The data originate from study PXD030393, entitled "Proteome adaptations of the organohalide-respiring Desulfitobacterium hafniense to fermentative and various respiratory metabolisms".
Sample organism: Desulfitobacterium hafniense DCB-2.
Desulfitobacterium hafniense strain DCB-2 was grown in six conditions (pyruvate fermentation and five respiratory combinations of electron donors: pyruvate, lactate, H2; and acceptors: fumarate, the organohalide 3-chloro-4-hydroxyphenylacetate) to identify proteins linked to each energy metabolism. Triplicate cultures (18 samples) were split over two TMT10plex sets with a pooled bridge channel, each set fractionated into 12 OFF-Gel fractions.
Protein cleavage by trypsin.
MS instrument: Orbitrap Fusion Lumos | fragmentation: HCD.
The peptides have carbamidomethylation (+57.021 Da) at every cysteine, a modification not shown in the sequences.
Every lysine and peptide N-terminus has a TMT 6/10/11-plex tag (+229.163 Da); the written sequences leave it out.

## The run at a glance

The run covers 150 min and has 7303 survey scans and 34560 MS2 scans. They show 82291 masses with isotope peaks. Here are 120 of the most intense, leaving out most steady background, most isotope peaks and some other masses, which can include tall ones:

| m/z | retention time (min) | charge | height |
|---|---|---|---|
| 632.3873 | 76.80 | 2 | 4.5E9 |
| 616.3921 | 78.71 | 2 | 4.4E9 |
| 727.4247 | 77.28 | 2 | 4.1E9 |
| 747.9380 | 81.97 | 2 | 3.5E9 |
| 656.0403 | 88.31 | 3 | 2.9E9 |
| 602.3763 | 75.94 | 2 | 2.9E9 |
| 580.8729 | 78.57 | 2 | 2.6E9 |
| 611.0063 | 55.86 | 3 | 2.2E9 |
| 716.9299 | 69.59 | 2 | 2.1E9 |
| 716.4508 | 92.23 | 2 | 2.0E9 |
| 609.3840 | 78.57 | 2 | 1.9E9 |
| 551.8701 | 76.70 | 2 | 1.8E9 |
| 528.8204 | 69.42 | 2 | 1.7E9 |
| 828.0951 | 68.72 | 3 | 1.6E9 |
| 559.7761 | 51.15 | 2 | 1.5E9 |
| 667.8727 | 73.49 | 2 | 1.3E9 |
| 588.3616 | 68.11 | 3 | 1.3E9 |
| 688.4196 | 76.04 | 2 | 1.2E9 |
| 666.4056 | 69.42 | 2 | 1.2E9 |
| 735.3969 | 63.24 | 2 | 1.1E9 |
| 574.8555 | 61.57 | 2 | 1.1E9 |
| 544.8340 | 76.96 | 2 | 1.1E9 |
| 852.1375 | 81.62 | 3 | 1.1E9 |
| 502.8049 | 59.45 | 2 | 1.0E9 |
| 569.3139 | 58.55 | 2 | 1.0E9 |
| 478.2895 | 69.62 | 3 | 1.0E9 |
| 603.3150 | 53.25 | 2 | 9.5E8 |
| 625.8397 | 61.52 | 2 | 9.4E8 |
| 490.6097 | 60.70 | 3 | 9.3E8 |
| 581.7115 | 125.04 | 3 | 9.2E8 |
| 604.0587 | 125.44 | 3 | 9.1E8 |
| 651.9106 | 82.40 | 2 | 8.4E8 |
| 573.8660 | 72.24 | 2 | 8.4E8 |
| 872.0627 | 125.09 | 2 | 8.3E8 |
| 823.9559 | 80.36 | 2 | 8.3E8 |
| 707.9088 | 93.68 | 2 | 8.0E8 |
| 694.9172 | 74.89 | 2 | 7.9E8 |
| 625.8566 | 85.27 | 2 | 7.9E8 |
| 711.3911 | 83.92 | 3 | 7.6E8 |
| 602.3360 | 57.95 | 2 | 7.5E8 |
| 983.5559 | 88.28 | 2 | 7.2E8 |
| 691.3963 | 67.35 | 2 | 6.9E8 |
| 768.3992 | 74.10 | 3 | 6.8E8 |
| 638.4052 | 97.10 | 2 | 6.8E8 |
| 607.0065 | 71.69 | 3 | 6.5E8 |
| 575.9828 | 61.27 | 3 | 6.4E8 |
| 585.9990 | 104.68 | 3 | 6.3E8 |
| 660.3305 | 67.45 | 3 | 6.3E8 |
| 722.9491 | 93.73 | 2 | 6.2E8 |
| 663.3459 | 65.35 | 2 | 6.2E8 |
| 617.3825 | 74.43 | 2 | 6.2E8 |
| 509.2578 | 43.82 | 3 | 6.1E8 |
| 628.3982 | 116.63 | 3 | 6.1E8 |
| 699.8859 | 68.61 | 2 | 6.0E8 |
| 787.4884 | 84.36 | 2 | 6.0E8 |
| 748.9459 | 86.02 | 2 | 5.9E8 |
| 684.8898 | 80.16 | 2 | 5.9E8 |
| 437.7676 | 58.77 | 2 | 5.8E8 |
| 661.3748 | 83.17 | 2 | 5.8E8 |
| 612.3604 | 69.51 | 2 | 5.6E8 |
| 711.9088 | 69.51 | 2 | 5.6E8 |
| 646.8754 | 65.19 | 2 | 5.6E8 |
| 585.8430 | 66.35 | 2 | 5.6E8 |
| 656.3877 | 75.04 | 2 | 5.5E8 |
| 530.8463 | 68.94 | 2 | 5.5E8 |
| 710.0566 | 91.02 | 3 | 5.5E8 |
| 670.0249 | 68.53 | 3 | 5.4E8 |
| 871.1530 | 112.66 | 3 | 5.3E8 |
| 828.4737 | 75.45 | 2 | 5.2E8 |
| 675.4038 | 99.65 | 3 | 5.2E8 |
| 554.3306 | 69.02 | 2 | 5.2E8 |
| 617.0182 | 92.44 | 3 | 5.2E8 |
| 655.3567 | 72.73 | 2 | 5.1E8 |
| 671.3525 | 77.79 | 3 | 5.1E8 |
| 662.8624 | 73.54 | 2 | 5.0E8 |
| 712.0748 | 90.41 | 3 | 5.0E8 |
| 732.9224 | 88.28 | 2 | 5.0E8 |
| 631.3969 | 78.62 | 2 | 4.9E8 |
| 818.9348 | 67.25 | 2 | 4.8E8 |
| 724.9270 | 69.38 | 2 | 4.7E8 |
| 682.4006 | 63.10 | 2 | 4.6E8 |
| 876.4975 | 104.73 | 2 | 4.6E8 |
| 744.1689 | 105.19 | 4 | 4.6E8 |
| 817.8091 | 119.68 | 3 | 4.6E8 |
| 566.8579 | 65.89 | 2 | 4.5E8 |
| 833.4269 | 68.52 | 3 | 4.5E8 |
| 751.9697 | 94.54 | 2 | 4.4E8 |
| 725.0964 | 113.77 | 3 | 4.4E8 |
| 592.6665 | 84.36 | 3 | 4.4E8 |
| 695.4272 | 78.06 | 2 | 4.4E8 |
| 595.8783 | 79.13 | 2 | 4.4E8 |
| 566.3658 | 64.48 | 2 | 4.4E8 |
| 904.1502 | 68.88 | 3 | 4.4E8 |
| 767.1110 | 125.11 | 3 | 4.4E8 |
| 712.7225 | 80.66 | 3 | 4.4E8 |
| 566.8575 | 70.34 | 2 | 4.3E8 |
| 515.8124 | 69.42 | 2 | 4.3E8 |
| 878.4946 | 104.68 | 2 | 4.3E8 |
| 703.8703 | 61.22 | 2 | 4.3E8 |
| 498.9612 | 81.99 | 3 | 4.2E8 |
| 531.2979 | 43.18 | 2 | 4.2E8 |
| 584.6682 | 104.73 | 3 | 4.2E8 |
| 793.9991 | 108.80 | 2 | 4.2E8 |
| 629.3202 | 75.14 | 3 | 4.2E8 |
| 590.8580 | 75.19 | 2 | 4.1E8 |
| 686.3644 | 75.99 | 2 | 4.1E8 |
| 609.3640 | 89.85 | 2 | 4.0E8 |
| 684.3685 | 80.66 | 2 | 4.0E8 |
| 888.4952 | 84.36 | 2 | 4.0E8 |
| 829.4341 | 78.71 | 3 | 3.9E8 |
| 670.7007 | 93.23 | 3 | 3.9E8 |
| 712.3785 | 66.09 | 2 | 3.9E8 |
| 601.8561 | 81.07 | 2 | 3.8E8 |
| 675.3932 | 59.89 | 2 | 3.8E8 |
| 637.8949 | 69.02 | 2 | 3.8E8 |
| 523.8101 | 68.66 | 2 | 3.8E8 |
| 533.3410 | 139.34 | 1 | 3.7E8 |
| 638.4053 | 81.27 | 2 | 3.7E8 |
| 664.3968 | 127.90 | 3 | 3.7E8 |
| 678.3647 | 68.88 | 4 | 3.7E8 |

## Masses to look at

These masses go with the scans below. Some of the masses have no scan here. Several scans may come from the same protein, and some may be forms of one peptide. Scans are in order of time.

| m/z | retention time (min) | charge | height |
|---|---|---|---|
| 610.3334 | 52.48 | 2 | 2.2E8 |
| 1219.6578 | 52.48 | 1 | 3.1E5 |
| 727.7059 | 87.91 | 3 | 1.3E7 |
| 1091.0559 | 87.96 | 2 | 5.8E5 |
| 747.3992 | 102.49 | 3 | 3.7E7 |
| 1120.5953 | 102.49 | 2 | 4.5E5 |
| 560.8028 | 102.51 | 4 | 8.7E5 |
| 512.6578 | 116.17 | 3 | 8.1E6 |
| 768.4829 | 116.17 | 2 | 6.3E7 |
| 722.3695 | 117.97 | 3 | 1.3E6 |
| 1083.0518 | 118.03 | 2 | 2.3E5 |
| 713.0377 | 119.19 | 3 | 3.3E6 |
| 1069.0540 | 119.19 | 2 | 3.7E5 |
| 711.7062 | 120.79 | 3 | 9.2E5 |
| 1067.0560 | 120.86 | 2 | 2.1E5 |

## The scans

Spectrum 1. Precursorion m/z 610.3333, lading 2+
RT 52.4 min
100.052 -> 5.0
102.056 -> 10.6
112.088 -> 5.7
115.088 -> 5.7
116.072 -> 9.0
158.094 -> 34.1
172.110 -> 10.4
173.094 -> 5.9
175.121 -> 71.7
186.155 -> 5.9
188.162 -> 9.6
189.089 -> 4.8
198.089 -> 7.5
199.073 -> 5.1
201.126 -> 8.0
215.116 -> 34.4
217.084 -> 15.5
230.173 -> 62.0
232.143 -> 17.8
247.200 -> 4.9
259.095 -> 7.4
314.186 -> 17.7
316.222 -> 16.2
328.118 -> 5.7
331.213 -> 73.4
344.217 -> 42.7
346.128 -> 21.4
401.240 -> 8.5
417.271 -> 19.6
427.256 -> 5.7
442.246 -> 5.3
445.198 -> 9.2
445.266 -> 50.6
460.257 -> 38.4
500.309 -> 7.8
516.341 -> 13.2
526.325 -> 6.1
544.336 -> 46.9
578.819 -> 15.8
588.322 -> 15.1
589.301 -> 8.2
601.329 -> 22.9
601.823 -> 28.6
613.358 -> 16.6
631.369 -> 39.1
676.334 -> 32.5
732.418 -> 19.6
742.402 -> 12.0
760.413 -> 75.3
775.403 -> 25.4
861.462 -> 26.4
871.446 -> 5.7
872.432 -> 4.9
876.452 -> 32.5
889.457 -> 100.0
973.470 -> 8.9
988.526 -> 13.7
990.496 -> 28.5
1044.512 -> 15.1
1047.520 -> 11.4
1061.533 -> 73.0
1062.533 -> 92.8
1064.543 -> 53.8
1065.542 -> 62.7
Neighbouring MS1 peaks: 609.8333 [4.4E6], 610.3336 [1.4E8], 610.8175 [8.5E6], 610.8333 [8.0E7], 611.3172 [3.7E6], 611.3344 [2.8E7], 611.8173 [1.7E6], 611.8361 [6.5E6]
Best hit: NTVSEEVGR
ID confidence: confident, 99%
Competing matches: none
Annotated peaks:
| m/z | ion |
|---|---|
| 889.46 | b6 |
| 760.41 | b5 |
| 331.21 | y3 |
| 175.12 | y1 |
| 230.17 | cleaved tag |
| 445.27 | b2 |
| 544.34 | b3 |
| 344.22 | b1 |
| 631.37 | b4 |
| 460.26 | y4 |
| 215.12 | y2-17 |
| 158.09 | y1-17 |
| 876.45 | y8 |
| 676.33 | y6 |
| 601.82 | prec-17^2+ |
| 861.46 | a6 |
| 775.40 | y7 |
| 601.33 | prec-18^2+ |
| 346.13 | internal SEE |
| 417.27 | a2 |
| 732.42 | a5 |
| 232.14 | y2 |
| 314.19 | y3-17 |
| 613.36 | b4-18 |
| 316.22 | a1 |
| 217.08 | internal SE |
| 988.53 | b7 |
| 516.34 | a3 |
| 742.40 | b5-18 |
| 102.06 | Imm-E |
| 445.20 | internal VSEE |
| 589.30 | y5 |
| 201.13 | internal TV |
| 259.10 | internal EE |
| 526.33 | b3-18 |
| 871.45 | b6-18 |
| 328.12 | internal SEE-18 |
| 112.09 | Imm-R-17 |
| 427.26 | b2-18 |
| 442.25 | y4-18 |
| 199.07 | internal SE-18 |
| 872.43 | b6-17 |
| 189.09 | internal SE-28 |

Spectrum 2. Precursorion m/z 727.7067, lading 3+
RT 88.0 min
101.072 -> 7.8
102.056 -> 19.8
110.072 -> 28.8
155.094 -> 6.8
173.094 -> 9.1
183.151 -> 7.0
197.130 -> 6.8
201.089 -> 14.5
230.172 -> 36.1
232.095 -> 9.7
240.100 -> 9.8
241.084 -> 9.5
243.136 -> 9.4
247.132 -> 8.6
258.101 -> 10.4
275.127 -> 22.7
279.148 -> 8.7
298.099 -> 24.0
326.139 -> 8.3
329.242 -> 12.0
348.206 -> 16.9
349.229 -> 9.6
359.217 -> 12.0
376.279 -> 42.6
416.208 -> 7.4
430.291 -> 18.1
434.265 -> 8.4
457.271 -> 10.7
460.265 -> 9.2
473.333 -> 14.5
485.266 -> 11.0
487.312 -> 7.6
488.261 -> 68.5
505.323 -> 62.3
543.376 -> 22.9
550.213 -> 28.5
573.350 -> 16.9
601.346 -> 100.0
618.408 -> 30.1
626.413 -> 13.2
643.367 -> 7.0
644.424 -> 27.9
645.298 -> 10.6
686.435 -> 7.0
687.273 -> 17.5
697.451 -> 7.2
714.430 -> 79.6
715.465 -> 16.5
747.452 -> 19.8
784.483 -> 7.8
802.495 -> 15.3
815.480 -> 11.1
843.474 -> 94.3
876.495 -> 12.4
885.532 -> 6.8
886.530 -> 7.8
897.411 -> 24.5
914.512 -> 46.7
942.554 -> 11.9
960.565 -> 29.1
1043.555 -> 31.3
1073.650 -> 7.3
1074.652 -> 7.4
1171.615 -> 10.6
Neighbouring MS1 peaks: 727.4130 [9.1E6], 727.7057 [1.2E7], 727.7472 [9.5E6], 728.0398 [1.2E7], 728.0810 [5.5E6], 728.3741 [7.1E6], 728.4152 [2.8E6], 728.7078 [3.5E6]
Best hit: EEILEAEQLPIHHCAY
ID confidence: confident, 99%
Competing matches: none
Annotated peaks:
| m/z | ion |
|---|---|
| 601.35 | b3 |
| 843.47 | b5 |
| 714.43 | b4 |
| 488.26 | b2 |
| 914.51 | b6 |
| 230.17 | cleaved tag |
| 1043.56 | b7 |
| 110.07 | Imm-H |
| 550.21 | y4 |
| 897.41 | y7 |
| 298.10 | internal HC |
| 275.13 | internal HH |
| 102.06 | Imm-E |
| 687.27 | y5 |
| 573.35 | a3 |
| 348.21 | internal PIH |
| 201.09 | internal EA |
| 359.22 | b1 |
| 815.48 | a5 |
| 485.27 | internal EILE |
| 1171.62 | b8 |
| 645.30 | internal PIHHC |
| 243.14 | internal EI |
| 460.27 | a2 |
| 173.09 | internal EA-28 |
| 247.13 | internal HH-28 |
| 101.07 | Imm-Q |
| 686.44 | a4 |

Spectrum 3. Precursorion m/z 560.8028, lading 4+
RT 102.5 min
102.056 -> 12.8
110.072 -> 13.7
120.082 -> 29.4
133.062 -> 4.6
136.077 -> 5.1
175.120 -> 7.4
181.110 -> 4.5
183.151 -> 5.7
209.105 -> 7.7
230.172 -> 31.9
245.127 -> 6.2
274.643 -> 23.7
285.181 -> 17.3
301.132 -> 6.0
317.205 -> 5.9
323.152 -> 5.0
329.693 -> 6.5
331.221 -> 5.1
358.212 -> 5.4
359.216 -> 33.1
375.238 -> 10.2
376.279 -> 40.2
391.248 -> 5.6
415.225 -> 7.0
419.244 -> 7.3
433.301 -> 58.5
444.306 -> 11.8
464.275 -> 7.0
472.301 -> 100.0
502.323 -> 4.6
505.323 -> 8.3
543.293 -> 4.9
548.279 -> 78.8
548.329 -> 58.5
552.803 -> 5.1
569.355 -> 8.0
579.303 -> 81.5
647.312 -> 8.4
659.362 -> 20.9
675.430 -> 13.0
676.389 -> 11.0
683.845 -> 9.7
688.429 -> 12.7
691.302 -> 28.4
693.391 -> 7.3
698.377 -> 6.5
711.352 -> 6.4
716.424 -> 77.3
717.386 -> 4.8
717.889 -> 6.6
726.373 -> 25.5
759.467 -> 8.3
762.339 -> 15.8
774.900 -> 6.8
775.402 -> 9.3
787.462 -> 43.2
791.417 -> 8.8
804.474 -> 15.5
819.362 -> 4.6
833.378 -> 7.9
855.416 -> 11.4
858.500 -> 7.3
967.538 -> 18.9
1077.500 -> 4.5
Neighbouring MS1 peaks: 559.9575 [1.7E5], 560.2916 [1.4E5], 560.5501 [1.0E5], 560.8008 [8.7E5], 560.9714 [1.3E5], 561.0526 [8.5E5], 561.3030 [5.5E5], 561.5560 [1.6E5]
Best hit: SFDFEPLAHYEIGEK
ID confidence: confident, 99%
Competing matches: none
Annotated peaks:
| m/z | ion |
|---|---|
| 579.30 | b3 |
| 376.28 | y1 |
| 230.17 | cleaved tag |
| 120.08 | Imm-F |
| 726.37 | b4 |
| 967.54 | y6 |
| 804.47 | y5 |
| 110.07 | Imm-H |
| 675.43 | y4 |
| 102.06 | Imm-E |
| 855.42 | b5 |
| 505.32 | y2 |
| 419.24 | internal PLAH |
| 693.39 | y10^2+ |
| 464.28 | b2 |
| 698.38 | a4 |
| 711.35 | internal PLAHYE |
| 317.21 | b1 |
| 552.80 | y7^2+ |
| 136.08 | Imm-Y |

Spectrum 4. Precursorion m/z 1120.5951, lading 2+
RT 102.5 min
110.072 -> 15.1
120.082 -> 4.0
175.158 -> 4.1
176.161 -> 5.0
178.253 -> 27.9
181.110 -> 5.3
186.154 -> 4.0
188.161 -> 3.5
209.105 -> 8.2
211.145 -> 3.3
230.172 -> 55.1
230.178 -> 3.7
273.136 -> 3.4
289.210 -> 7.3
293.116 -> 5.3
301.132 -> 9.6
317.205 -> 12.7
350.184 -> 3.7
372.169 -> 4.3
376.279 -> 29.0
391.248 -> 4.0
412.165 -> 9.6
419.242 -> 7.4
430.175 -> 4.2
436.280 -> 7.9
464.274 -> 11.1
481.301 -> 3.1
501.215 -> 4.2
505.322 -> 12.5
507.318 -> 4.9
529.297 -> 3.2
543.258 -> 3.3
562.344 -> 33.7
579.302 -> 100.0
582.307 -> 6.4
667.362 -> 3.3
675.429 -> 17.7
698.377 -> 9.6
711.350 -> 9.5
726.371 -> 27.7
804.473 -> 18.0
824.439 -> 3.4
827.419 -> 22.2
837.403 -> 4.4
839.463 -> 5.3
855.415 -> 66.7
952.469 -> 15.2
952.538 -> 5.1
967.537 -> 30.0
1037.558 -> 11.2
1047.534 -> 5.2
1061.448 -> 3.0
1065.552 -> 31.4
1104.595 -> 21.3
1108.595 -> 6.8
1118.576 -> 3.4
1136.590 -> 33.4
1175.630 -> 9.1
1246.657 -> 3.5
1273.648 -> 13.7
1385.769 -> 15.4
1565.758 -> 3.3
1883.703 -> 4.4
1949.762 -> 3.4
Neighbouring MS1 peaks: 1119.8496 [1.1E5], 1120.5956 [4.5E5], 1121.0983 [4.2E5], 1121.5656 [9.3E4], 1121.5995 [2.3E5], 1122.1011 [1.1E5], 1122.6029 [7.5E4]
Same neutral mass as scan 3, at another charge and at about the same time. Recurring here: that scan's b3, b4, b5, y1, y2, y4, y5 and y6.
Best hit: SFDFEPLAHYEIGEK
ID confidence: confident, 99%
Competing matches: none
Annotated peaks:
| m/z | ion |
|---|---|
| 579.30 | b3 |
| 855.42 | b5 |
| 230.17 | cleaved tag |
| 562.34 | y3 |
| 1136.59 | b8 |
| 1065.55 | b7 |
| 967.54 | y6 |
| 376.28 | y1 |
| 726.37 | b4 |
| 827.42 | a5 |
| 1104.60 | y7 |
| 804.47 | y5 |
| 675.43 | y4 |
| 1385.77 | y10 |
| 952.47 | b6 |
| 110.07 | Imm-H |
| 1273.65 | b9 |
| 317.21 | b1 |
| 505.32 | y2 |
| 1037.56 | a7 |
| 464.27 | b2 |
| 301.13 | internal HY |
| 698.38 | a4 |
| 412.17 | internal HYE-18 |
| 711.35 | internal PLAHYE |
| 1175.63 | y8 |
| 209.11 | internal AH |
| 436.28 | a2 |
| 419.24 | internal PLAH |
| 289.21 | a1 |
| 1108.60 | a8 |
| 582.31 | internal PLAHY |
| 293.12 | internal YE |
| 181.11 | internal AH-28 |
| 1047.53 | b7-18 |
| 837.40 | b5-18 |
| 372.17 | internal AHY |
| 430.18 | internal HYE |
| 501.22 | internal AHYE |
| 120.08 | Imm-F |
| 1118.58 | b8-18 |
| 273.14 | internal HY-28 |
| 543.26 | internal HYEI |
| 1565.76 | b11 |
| 211.15 | internal PL |

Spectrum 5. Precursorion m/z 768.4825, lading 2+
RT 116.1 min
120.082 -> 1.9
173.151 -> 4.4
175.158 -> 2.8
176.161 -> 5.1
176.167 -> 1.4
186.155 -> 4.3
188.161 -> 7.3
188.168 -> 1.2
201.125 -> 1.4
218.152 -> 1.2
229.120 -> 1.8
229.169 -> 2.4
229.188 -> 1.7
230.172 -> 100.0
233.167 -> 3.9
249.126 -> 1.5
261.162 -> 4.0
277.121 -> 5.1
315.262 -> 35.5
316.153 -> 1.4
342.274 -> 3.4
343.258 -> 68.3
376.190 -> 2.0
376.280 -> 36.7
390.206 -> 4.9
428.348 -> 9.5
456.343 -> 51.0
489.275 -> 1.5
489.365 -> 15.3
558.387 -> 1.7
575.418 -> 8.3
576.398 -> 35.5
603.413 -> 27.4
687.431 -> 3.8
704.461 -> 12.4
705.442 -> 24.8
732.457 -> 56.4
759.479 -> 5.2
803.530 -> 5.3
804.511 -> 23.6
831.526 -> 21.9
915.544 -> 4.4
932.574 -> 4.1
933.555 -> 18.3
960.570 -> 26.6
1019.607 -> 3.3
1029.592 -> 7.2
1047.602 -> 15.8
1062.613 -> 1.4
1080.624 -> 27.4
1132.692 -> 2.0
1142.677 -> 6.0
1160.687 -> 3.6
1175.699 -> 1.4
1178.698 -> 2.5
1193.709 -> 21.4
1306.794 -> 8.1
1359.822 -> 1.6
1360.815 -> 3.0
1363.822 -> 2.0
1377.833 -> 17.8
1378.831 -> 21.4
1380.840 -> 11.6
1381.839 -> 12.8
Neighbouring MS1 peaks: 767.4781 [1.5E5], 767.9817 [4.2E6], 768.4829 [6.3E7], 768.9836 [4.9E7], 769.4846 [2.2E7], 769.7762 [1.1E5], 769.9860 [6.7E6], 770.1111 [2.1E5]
Best hit: LLFEVESLK
ID confidence: confident, 99%
Competing matches: none
Annotated peaks:
| m/z | ion |
|---|---|
| 230.17 | cleaved tag |
| 343.26 | b1 |
| 732.46 | b4 |
| 456.34 | b2 |
| 376.28 | y1 |
| 315.26 | a1 |
| 576.40 | y3 |
| 603.41 | b3 |
| 1080.62 | y7 |
| 960.57 | b6 |
| 705.44 | y4 |
| 804.51 | y5 |
| 831.53 | b5 |
| 1193.71 | y8 |
| 933.56 | y6 |
| 1047.60 | b7 |
| 489.37 | y2 |
| 704.46 | a4 |
| 428.35 | a2 |
| 575.42 | a3 |
| 1029.59 | b7-18 |
| 1142.68 | b8-18 |
| 803.53 | a5 |
| 759.48 | prec-18^2+ |
| 277.12 | internal FE |
| 390.21 | internal LFE |
| 915.54 | y6-18 |
| 932.57 | a6 |
| 261.16 | internal LF |
| 233.17 | internal LF-28 |
| 687.43 | y4-18 |
| 1160.69 | b8 |
| 1019.61 | a7 |
| 1132.69 | a8 |
| 376.19 | internal FEV |
| 120.08 | Imm-F |
| 229.12 | internal EV |
| 558.39 | y3-18 |
| 249.13 | internal FE-28 |
| 489.28 | internal LFEV |
| 1175.70 | y8-18 |
| 201.13 | internal SL |
| 316.15 | internal VES |
| 1062.61 | y7-18 |

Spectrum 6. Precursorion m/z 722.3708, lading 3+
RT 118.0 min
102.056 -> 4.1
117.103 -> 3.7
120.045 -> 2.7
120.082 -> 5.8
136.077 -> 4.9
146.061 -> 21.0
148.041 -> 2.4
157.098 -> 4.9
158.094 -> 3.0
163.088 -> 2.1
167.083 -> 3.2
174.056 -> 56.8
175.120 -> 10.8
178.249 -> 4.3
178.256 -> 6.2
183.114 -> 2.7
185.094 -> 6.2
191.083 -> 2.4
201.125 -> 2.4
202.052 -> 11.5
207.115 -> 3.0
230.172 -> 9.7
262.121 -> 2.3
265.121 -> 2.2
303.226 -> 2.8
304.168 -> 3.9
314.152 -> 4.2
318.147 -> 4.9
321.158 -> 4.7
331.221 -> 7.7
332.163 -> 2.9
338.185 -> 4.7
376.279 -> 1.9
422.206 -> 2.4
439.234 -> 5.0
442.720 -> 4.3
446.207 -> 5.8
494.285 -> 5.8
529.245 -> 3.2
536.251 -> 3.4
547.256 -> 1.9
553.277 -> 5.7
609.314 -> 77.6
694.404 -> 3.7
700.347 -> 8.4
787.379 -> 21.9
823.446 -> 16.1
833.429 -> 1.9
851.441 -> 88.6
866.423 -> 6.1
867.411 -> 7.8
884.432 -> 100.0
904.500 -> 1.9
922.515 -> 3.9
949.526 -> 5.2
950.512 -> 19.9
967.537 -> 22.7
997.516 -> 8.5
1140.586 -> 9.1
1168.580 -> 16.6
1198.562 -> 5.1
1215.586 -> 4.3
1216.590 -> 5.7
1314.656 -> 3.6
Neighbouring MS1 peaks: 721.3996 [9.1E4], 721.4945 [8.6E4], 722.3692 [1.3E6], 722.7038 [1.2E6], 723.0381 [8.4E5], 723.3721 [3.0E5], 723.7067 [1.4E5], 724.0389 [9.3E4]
Best hit: TYDLEVW(+31.99)LPSFNTYR
ID confidence: fairly confident, 90%
Competing matches: none
Annotated peaks:
| m/z | ion |
|---|---|
| 884.43 | y7 |
| 851.44 | b5 |
| 609.31 | b3 |
| 787.38 | y6 |
| 950.51 | b6 |
| 1168.58 | b7 |
| 823.45 | a5 |
| 175.12 | y1 |
| 230.17 | cleaved tag |
| 1140.59 | a7 |
| 997.52 | y8 |
| 700.35 | y5 |
| 867.41 | y7-17 |
| 331.22 | b1 |
| 185.09 | internal PS |
| 866.42 | y7-18 |
| 120.08 | Imm-F |
| 446.21 | internal PSFN |
| 494.29 | b2 |
| 553.28 | y4 |
| 1216.59 | y9 iso1 |
| 1198.56 | y9-17 |
| 439.23 | y3 |
| 157.10 | internal PS-28 |
| 318.15 | internal VW(+31.99) |
| 136.08 | Imm-Y |
| 338.19 | y2 |
| 321.16 | y2-17 |
| 1215.59 | y9 |
| 442.72 | y7^2+ |
| 102.06 | Imm-E |
| 922.52 | a6 |
| 304.17 | internal W(+31.99)L-28 |
| 1314.66 | y10 |
| 536.25 | y4-17 |
| 167.08 | internal PS-18 |
| 158.09 | y1-17 |
| 332.16 | internal W(+31.99)L |
| 303.23 | a1 |
| 422.21 | y3-17 |
| 262.12 | internal FN |
| 265.12 | internal TY |
| 833.43 | b5-18 |
| 547.26 | internal PSFNT |

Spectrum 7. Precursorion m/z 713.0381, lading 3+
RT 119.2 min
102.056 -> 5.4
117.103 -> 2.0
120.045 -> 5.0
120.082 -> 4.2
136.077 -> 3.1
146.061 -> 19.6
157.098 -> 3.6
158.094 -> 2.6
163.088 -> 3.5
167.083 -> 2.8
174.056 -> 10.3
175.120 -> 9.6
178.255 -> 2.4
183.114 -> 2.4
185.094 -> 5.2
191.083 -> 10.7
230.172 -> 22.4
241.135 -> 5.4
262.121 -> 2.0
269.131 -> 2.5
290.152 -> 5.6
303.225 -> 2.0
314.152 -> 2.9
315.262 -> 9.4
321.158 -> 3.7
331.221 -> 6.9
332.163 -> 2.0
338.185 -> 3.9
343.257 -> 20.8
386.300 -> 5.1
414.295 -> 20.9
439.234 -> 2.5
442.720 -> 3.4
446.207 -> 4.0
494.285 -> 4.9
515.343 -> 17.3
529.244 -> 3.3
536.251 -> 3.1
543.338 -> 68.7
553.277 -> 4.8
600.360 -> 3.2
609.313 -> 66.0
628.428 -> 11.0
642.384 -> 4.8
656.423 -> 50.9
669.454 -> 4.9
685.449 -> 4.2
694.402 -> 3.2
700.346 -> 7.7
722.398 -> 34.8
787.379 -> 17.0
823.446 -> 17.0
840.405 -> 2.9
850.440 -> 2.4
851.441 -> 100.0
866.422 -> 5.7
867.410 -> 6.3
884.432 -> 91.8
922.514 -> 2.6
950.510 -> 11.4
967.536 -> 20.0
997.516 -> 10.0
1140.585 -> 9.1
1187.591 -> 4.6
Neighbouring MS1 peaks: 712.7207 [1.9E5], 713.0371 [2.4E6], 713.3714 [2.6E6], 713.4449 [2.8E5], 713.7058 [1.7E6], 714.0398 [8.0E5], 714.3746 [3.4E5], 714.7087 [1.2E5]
Compared with scan 6, this peptide measures about 28.00 Da lighter. The peaks in common include that scan's y2, y3, y4, y5, y6, y7, y7^2+ and y8. Shifted by that mass: that scan's b7 to 1140.59, y9 to 1187.59.
Best hit: TYDLEVW(+3.99)LPSFNTYR
ID confidence: fairly confident, 90%
Competing matches: none
Annotated peaks:
| m/z | ion |
|---|---|
| 851.44 | b5 |
| 884.43 | y7 |
| 609.31 | b3 |
| 722.40 | b4 |
| 230.17 | cleaved tag |
| 787.38 | y6 |
| 823.45 | a5 |
| 950.51 | b6 |
| 997.52 | y8 |
| 175.12 | y1 |
| 1140.59 | b7 |
| 700.35 | y5 |
| 331.22 | b1 |
| 867.41 | y7-17 |
| 866.42 | y7-18 |
| 290.15 | internal VW(+3.99) |
| 102.06 | Imm-E |
| 185.09 | internal PS |
| 494.29 | b2 |
| 553.28 | y4 |
| 1187.59 | y9 |
| 120.08 | Imm-F |
| 446.21 | internal PSFN |
| 338.19 | y2 |
| 321.16 | y2-17 |
| 157.10 | internal PS-28 |
| 442.72 | y7^2+ |
| 694.40 | a4 |
| 536.25 | y4-17 |
| 136.08 | Imm-Y |
| 314.15 | internal PSF-18 |
| 167.08 | internal PS-18 |
| 922.51 | a6 |
| 158.09 | y1-17 |
| 439.23 | y3 |
| 332.16 | internal PSF |
| 262.12 | internal FN |
| 303.23 | a1 |

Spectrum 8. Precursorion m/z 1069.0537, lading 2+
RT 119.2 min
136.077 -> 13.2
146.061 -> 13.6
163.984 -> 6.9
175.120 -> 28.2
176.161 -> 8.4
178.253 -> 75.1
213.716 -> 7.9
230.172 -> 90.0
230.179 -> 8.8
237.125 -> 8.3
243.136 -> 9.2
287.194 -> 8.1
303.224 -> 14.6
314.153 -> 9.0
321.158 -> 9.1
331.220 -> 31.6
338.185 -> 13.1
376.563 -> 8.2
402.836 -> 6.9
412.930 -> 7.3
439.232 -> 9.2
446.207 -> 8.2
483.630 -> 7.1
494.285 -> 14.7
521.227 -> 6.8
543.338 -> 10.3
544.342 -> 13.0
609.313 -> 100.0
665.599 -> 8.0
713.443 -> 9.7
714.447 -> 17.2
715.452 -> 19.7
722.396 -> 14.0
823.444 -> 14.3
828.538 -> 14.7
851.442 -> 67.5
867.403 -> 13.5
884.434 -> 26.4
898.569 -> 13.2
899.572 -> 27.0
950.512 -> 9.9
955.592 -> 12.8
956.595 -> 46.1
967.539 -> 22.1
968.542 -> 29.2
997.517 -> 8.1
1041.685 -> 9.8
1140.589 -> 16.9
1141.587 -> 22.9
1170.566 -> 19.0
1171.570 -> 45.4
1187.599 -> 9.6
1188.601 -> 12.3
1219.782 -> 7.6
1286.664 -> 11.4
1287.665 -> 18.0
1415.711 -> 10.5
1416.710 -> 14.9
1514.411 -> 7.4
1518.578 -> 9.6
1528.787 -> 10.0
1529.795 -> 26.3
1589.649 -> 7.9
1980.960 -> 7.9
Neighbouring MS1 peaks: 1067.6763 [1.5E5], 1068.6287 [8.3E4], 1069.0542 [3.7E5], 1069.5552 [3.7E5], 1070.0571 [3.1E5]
Same neutral mass as scan 7, at another charge and at about the same time. Shared peaks include scan 7's b6, b7, y1, y2, y3, y7, y8 and y9.
Best hit: TYDLEVW(+3.99)LPSFNTYR
ID confidence: fairly confident, 90%
Competing matches: none
Annotated peaks:
| m/z | ion |
|---|---|
| 609.31 | b3 |
| 230.17 | cleaved tag |
| 851.44 | b5 |
| 331.22 | b1 |
| 175.12 | y1 |
| 884.43 | y7 |
| 1141.59 | b7 iso1 |
| 1170.57 | y9-17 |
| 1287.67 | y10 iso1 |
| 1140.59 | b7 |
| 1416.71 | y11 iso1 |
| 494.29 | b2 |
| 303.22 | a1 |
| 823.44 | a5 |
| 722.40 | b4 |
| 867.40 | y7-17 |
| 136.08 | Imm-Y |
| 338.19 | y2 |
| 1188.60 | y9 iso1 |
| 1286.66 | y10 |
| 1415.71 | y11 |
| 1528.79 | y12 |
| 950.51 | b6 |
| 1187.60 | y9 |
| 439.23 | y3 |
| 321.16 | y2-17 |
| 446.21 | internal PSFN |
| 997.52 | y8 |
| 521.23 | internal YDLE |

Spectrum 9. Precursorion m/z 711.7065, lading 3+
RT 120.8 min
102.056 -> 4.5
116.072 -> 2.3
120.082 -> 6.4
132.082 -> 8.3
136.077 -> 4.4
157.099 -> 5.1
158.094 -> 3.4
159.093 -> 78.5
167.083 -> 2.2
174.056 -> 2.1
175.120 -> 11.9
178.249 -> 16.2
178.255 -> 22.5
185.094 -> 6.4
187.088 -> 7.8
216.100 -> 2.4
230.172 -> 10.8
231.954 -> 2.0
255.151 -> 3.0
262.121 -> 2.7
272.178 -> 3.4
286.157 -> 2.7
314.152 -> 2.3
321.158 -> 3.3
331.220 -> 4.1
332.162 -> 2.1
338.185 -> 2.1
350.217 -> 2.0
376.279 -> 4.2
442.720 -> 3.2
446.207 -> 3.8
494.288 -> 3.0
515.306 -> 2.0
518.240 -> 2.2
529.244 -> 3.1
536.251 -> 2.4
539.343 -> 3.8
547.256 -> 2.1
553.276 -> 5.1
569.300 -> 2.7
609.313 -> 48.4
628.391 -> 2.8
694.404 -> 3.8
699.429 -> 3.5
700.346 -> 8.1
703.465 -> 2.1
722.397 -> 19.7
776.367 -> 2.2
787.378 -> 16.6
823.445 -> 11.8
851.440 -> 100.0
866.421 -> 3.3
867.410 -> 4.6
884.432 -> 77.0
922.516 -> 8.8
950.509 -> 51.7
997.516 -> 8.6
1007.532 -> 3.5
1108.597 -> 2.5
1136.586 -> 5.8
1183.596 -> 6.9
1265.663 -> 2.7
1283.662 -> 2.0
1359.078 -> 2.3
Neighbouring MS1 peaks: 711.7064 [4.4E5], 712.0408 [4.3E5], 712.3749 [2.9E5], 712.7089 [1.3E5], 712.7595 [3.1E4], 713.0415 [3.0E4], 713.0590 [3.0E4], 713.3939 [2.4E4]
Compared with scan 7, the neutral mass is about 3.99 Da lighter. The peaks in common include scan 7's y1, y2, y4, y5, y6, y7, y7^2+ and y8. Shifted by that mass: scan 7's b7 to 1136.59, y9 to 1183.60.
Best hit: TYDLEVWLPSFNTYR
ID confidence: confident, 99%
Competing matches: none
Annotated peaks:
| m/z | ion |
|---|---|
| 851.44 | b5 |
| 159.09 | Imm-W |
| 884.43 | y7 |
| 950.51 | b6 |
| 609.31 | b3 |
| 722.40 | b4 |
| 787.38 | y6 |
| 175.12 | y1 |
| 823.45 | a5 |
| 230.17 | cleaved tag |
| 922.52 | a6 |
| 997.52 | y8 |
| 700.35 | y5 |
| 1183.60 | y9 |
| 185.09 | internal PS |
| 120.08 | Imm-F |
| 1136.59 | b7 |
| 157.10 | internal PS-28 |
| 553.28 | y4 |
| 867.41 | y7-17 |
| 102.06 | Imm-E |
| 136.08 | Imm-Y |
| 331.22 | b1 |
| 694.40 | a4 |
| 446.21 | internal PSFN |
| 158.09 | y1-17 |
| 866.42 | y7-18 |
| 321.16 | y2-17 |
| 442.72 | y7^2+ |
| 494.29 | b2 |
| 262.12 | internal FN |
| 286.16 | internal VW |
| 1108.60 | a7 |
| 536.25 | y4-17 |
| 216.10 | internal NT |
| 314.15 | internal PSF-18 |
| 167.08 | internal PS-18 |
| 338.19 | y2 |
| 547.26 | internal PSFNT |
| 332.16 | internal PSF |

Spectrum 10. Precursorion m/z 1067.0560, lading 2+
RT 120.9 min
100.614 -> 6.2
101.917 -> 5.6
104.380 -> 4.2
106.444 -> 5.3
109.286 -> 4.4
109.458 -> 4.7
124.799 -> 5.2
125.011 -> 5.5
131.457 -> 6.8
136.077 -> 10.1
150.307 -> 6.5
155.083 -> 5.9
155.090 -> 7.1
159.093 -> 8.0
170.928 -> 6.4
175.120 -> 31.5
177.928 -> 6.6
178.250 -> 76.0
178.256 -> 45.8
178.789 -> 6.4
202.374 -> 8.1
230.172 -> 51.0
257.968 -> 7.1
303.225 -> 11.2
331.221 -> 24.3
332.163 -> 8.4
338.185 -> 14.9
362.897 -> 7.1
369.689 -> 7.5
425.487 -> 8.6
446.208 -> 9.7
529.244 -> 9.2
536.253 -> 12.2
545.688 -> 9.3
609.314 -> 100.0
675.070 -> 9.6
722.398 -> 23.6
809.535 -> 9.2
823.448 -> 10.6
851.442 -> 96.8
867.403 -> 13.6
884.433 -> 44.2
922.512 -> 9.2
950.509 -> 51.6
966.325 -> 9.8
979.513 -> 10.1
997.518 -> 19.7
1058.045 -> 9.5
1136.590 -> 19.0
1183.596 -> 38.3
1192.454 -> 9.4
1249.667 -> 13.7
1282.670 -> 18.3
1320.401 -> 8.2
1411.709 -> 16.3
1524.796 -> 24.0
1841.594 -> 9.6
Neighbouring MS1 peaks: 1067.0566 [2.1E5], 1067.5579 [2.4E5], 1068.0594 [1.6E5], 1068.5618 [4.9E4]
The same neutral mass as scan 9, at another charge and at about the same time. The peaks in common include scan 9's b5, b6, b7, y1, y2, y7, y8 and y9.
Best hit: TYDLEVWLPSFNTYR
ID confidence: confident, 99%
Competing matches: none
Annotated peaks:
| m/z | ion |
|---|---|
| 609.31 | b3 |
| 851.44 | b5 |
| 950.51 | b6 |
| 230.17 | cleaved tag |
| 884.43 | y7 |
| 1183.60 | y9 |
| 175.12 | y1 |
| 331.22 | b1 |
| 1524.80 | y12 |
| 722.40 | b4 |
| 997.52 | y8 |
| 1136.59 | b7 |
| 1282.67 | y10 |
| 1411.71 | y11 |
| 338.19 | y2 |
| 1249.67 | b8 |
| 867.40 | y7-17 |
| 536.25 | y4-17 |
| 303.23 | a1 |
| 823.45 | a5 |
| 136.08 | Imm-Y |
| 979.51 | y8-18 |
| 446.21 | internal PSFN |
| 1058.05 | prec-18^2+ |
| 922.51 | a6 |
| 332.16 | internal PSF |
| 159.09 | Imm-W |

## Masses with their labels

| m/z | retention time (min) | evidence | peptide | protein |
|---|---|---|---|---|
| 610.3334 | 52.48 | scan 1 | NTVSEEVGR | serS |
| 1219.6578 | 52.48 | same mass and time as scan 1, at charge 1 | NTVSEEVGR | serS |
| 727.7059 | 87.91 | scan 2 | EEILEAEQLPIHHCAY | serS |
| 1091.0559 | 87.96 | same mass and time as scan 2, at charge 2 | EEILEAEQLPIHHCAY | serS |
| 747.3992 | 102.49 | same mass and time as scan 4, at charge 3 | SFDFEPLAHYEIGEK | serS |
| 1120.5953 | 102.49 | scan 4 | SFDFEPLAHYEIGEK | serS |
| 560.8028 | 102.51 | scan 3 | SFDFEPLAHYEIGEK | serS |
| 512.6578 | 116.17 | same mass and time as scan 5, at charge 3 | LLFEVESLK | serS |
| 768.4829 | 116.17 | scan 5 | LLFEVESLK | serS |
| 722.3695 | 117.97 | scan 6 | TYDLEVW(+31.99)LPSFNTYR | serS |
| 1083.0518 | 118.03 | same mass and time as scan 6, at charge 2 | TYDLEVW(+31.99)LPSFNTYR | serS |
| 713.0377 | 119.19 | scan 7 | TYDLEVW(+3.99)LPSFNTYR | serS |
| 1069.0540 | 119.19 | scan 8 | TYDLEVW(+3.99)LPSFNTYR | serS |
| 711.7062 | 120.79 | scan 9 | TYDLEVWLPSFNTYR | serS |
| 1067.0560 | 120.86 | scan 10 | TYDLEVWLPSFNTYR | serS |

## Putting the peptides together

- Scans 1, 2, 3, 4, 5, 6, 7, 8, 9 and 10: 5 peptides of Serine--tRNA ligase (serS, B8FXX3). These scans cover residues 40-48, 52-60, 131-145, 240-255 and 332-346 of its 421 residues.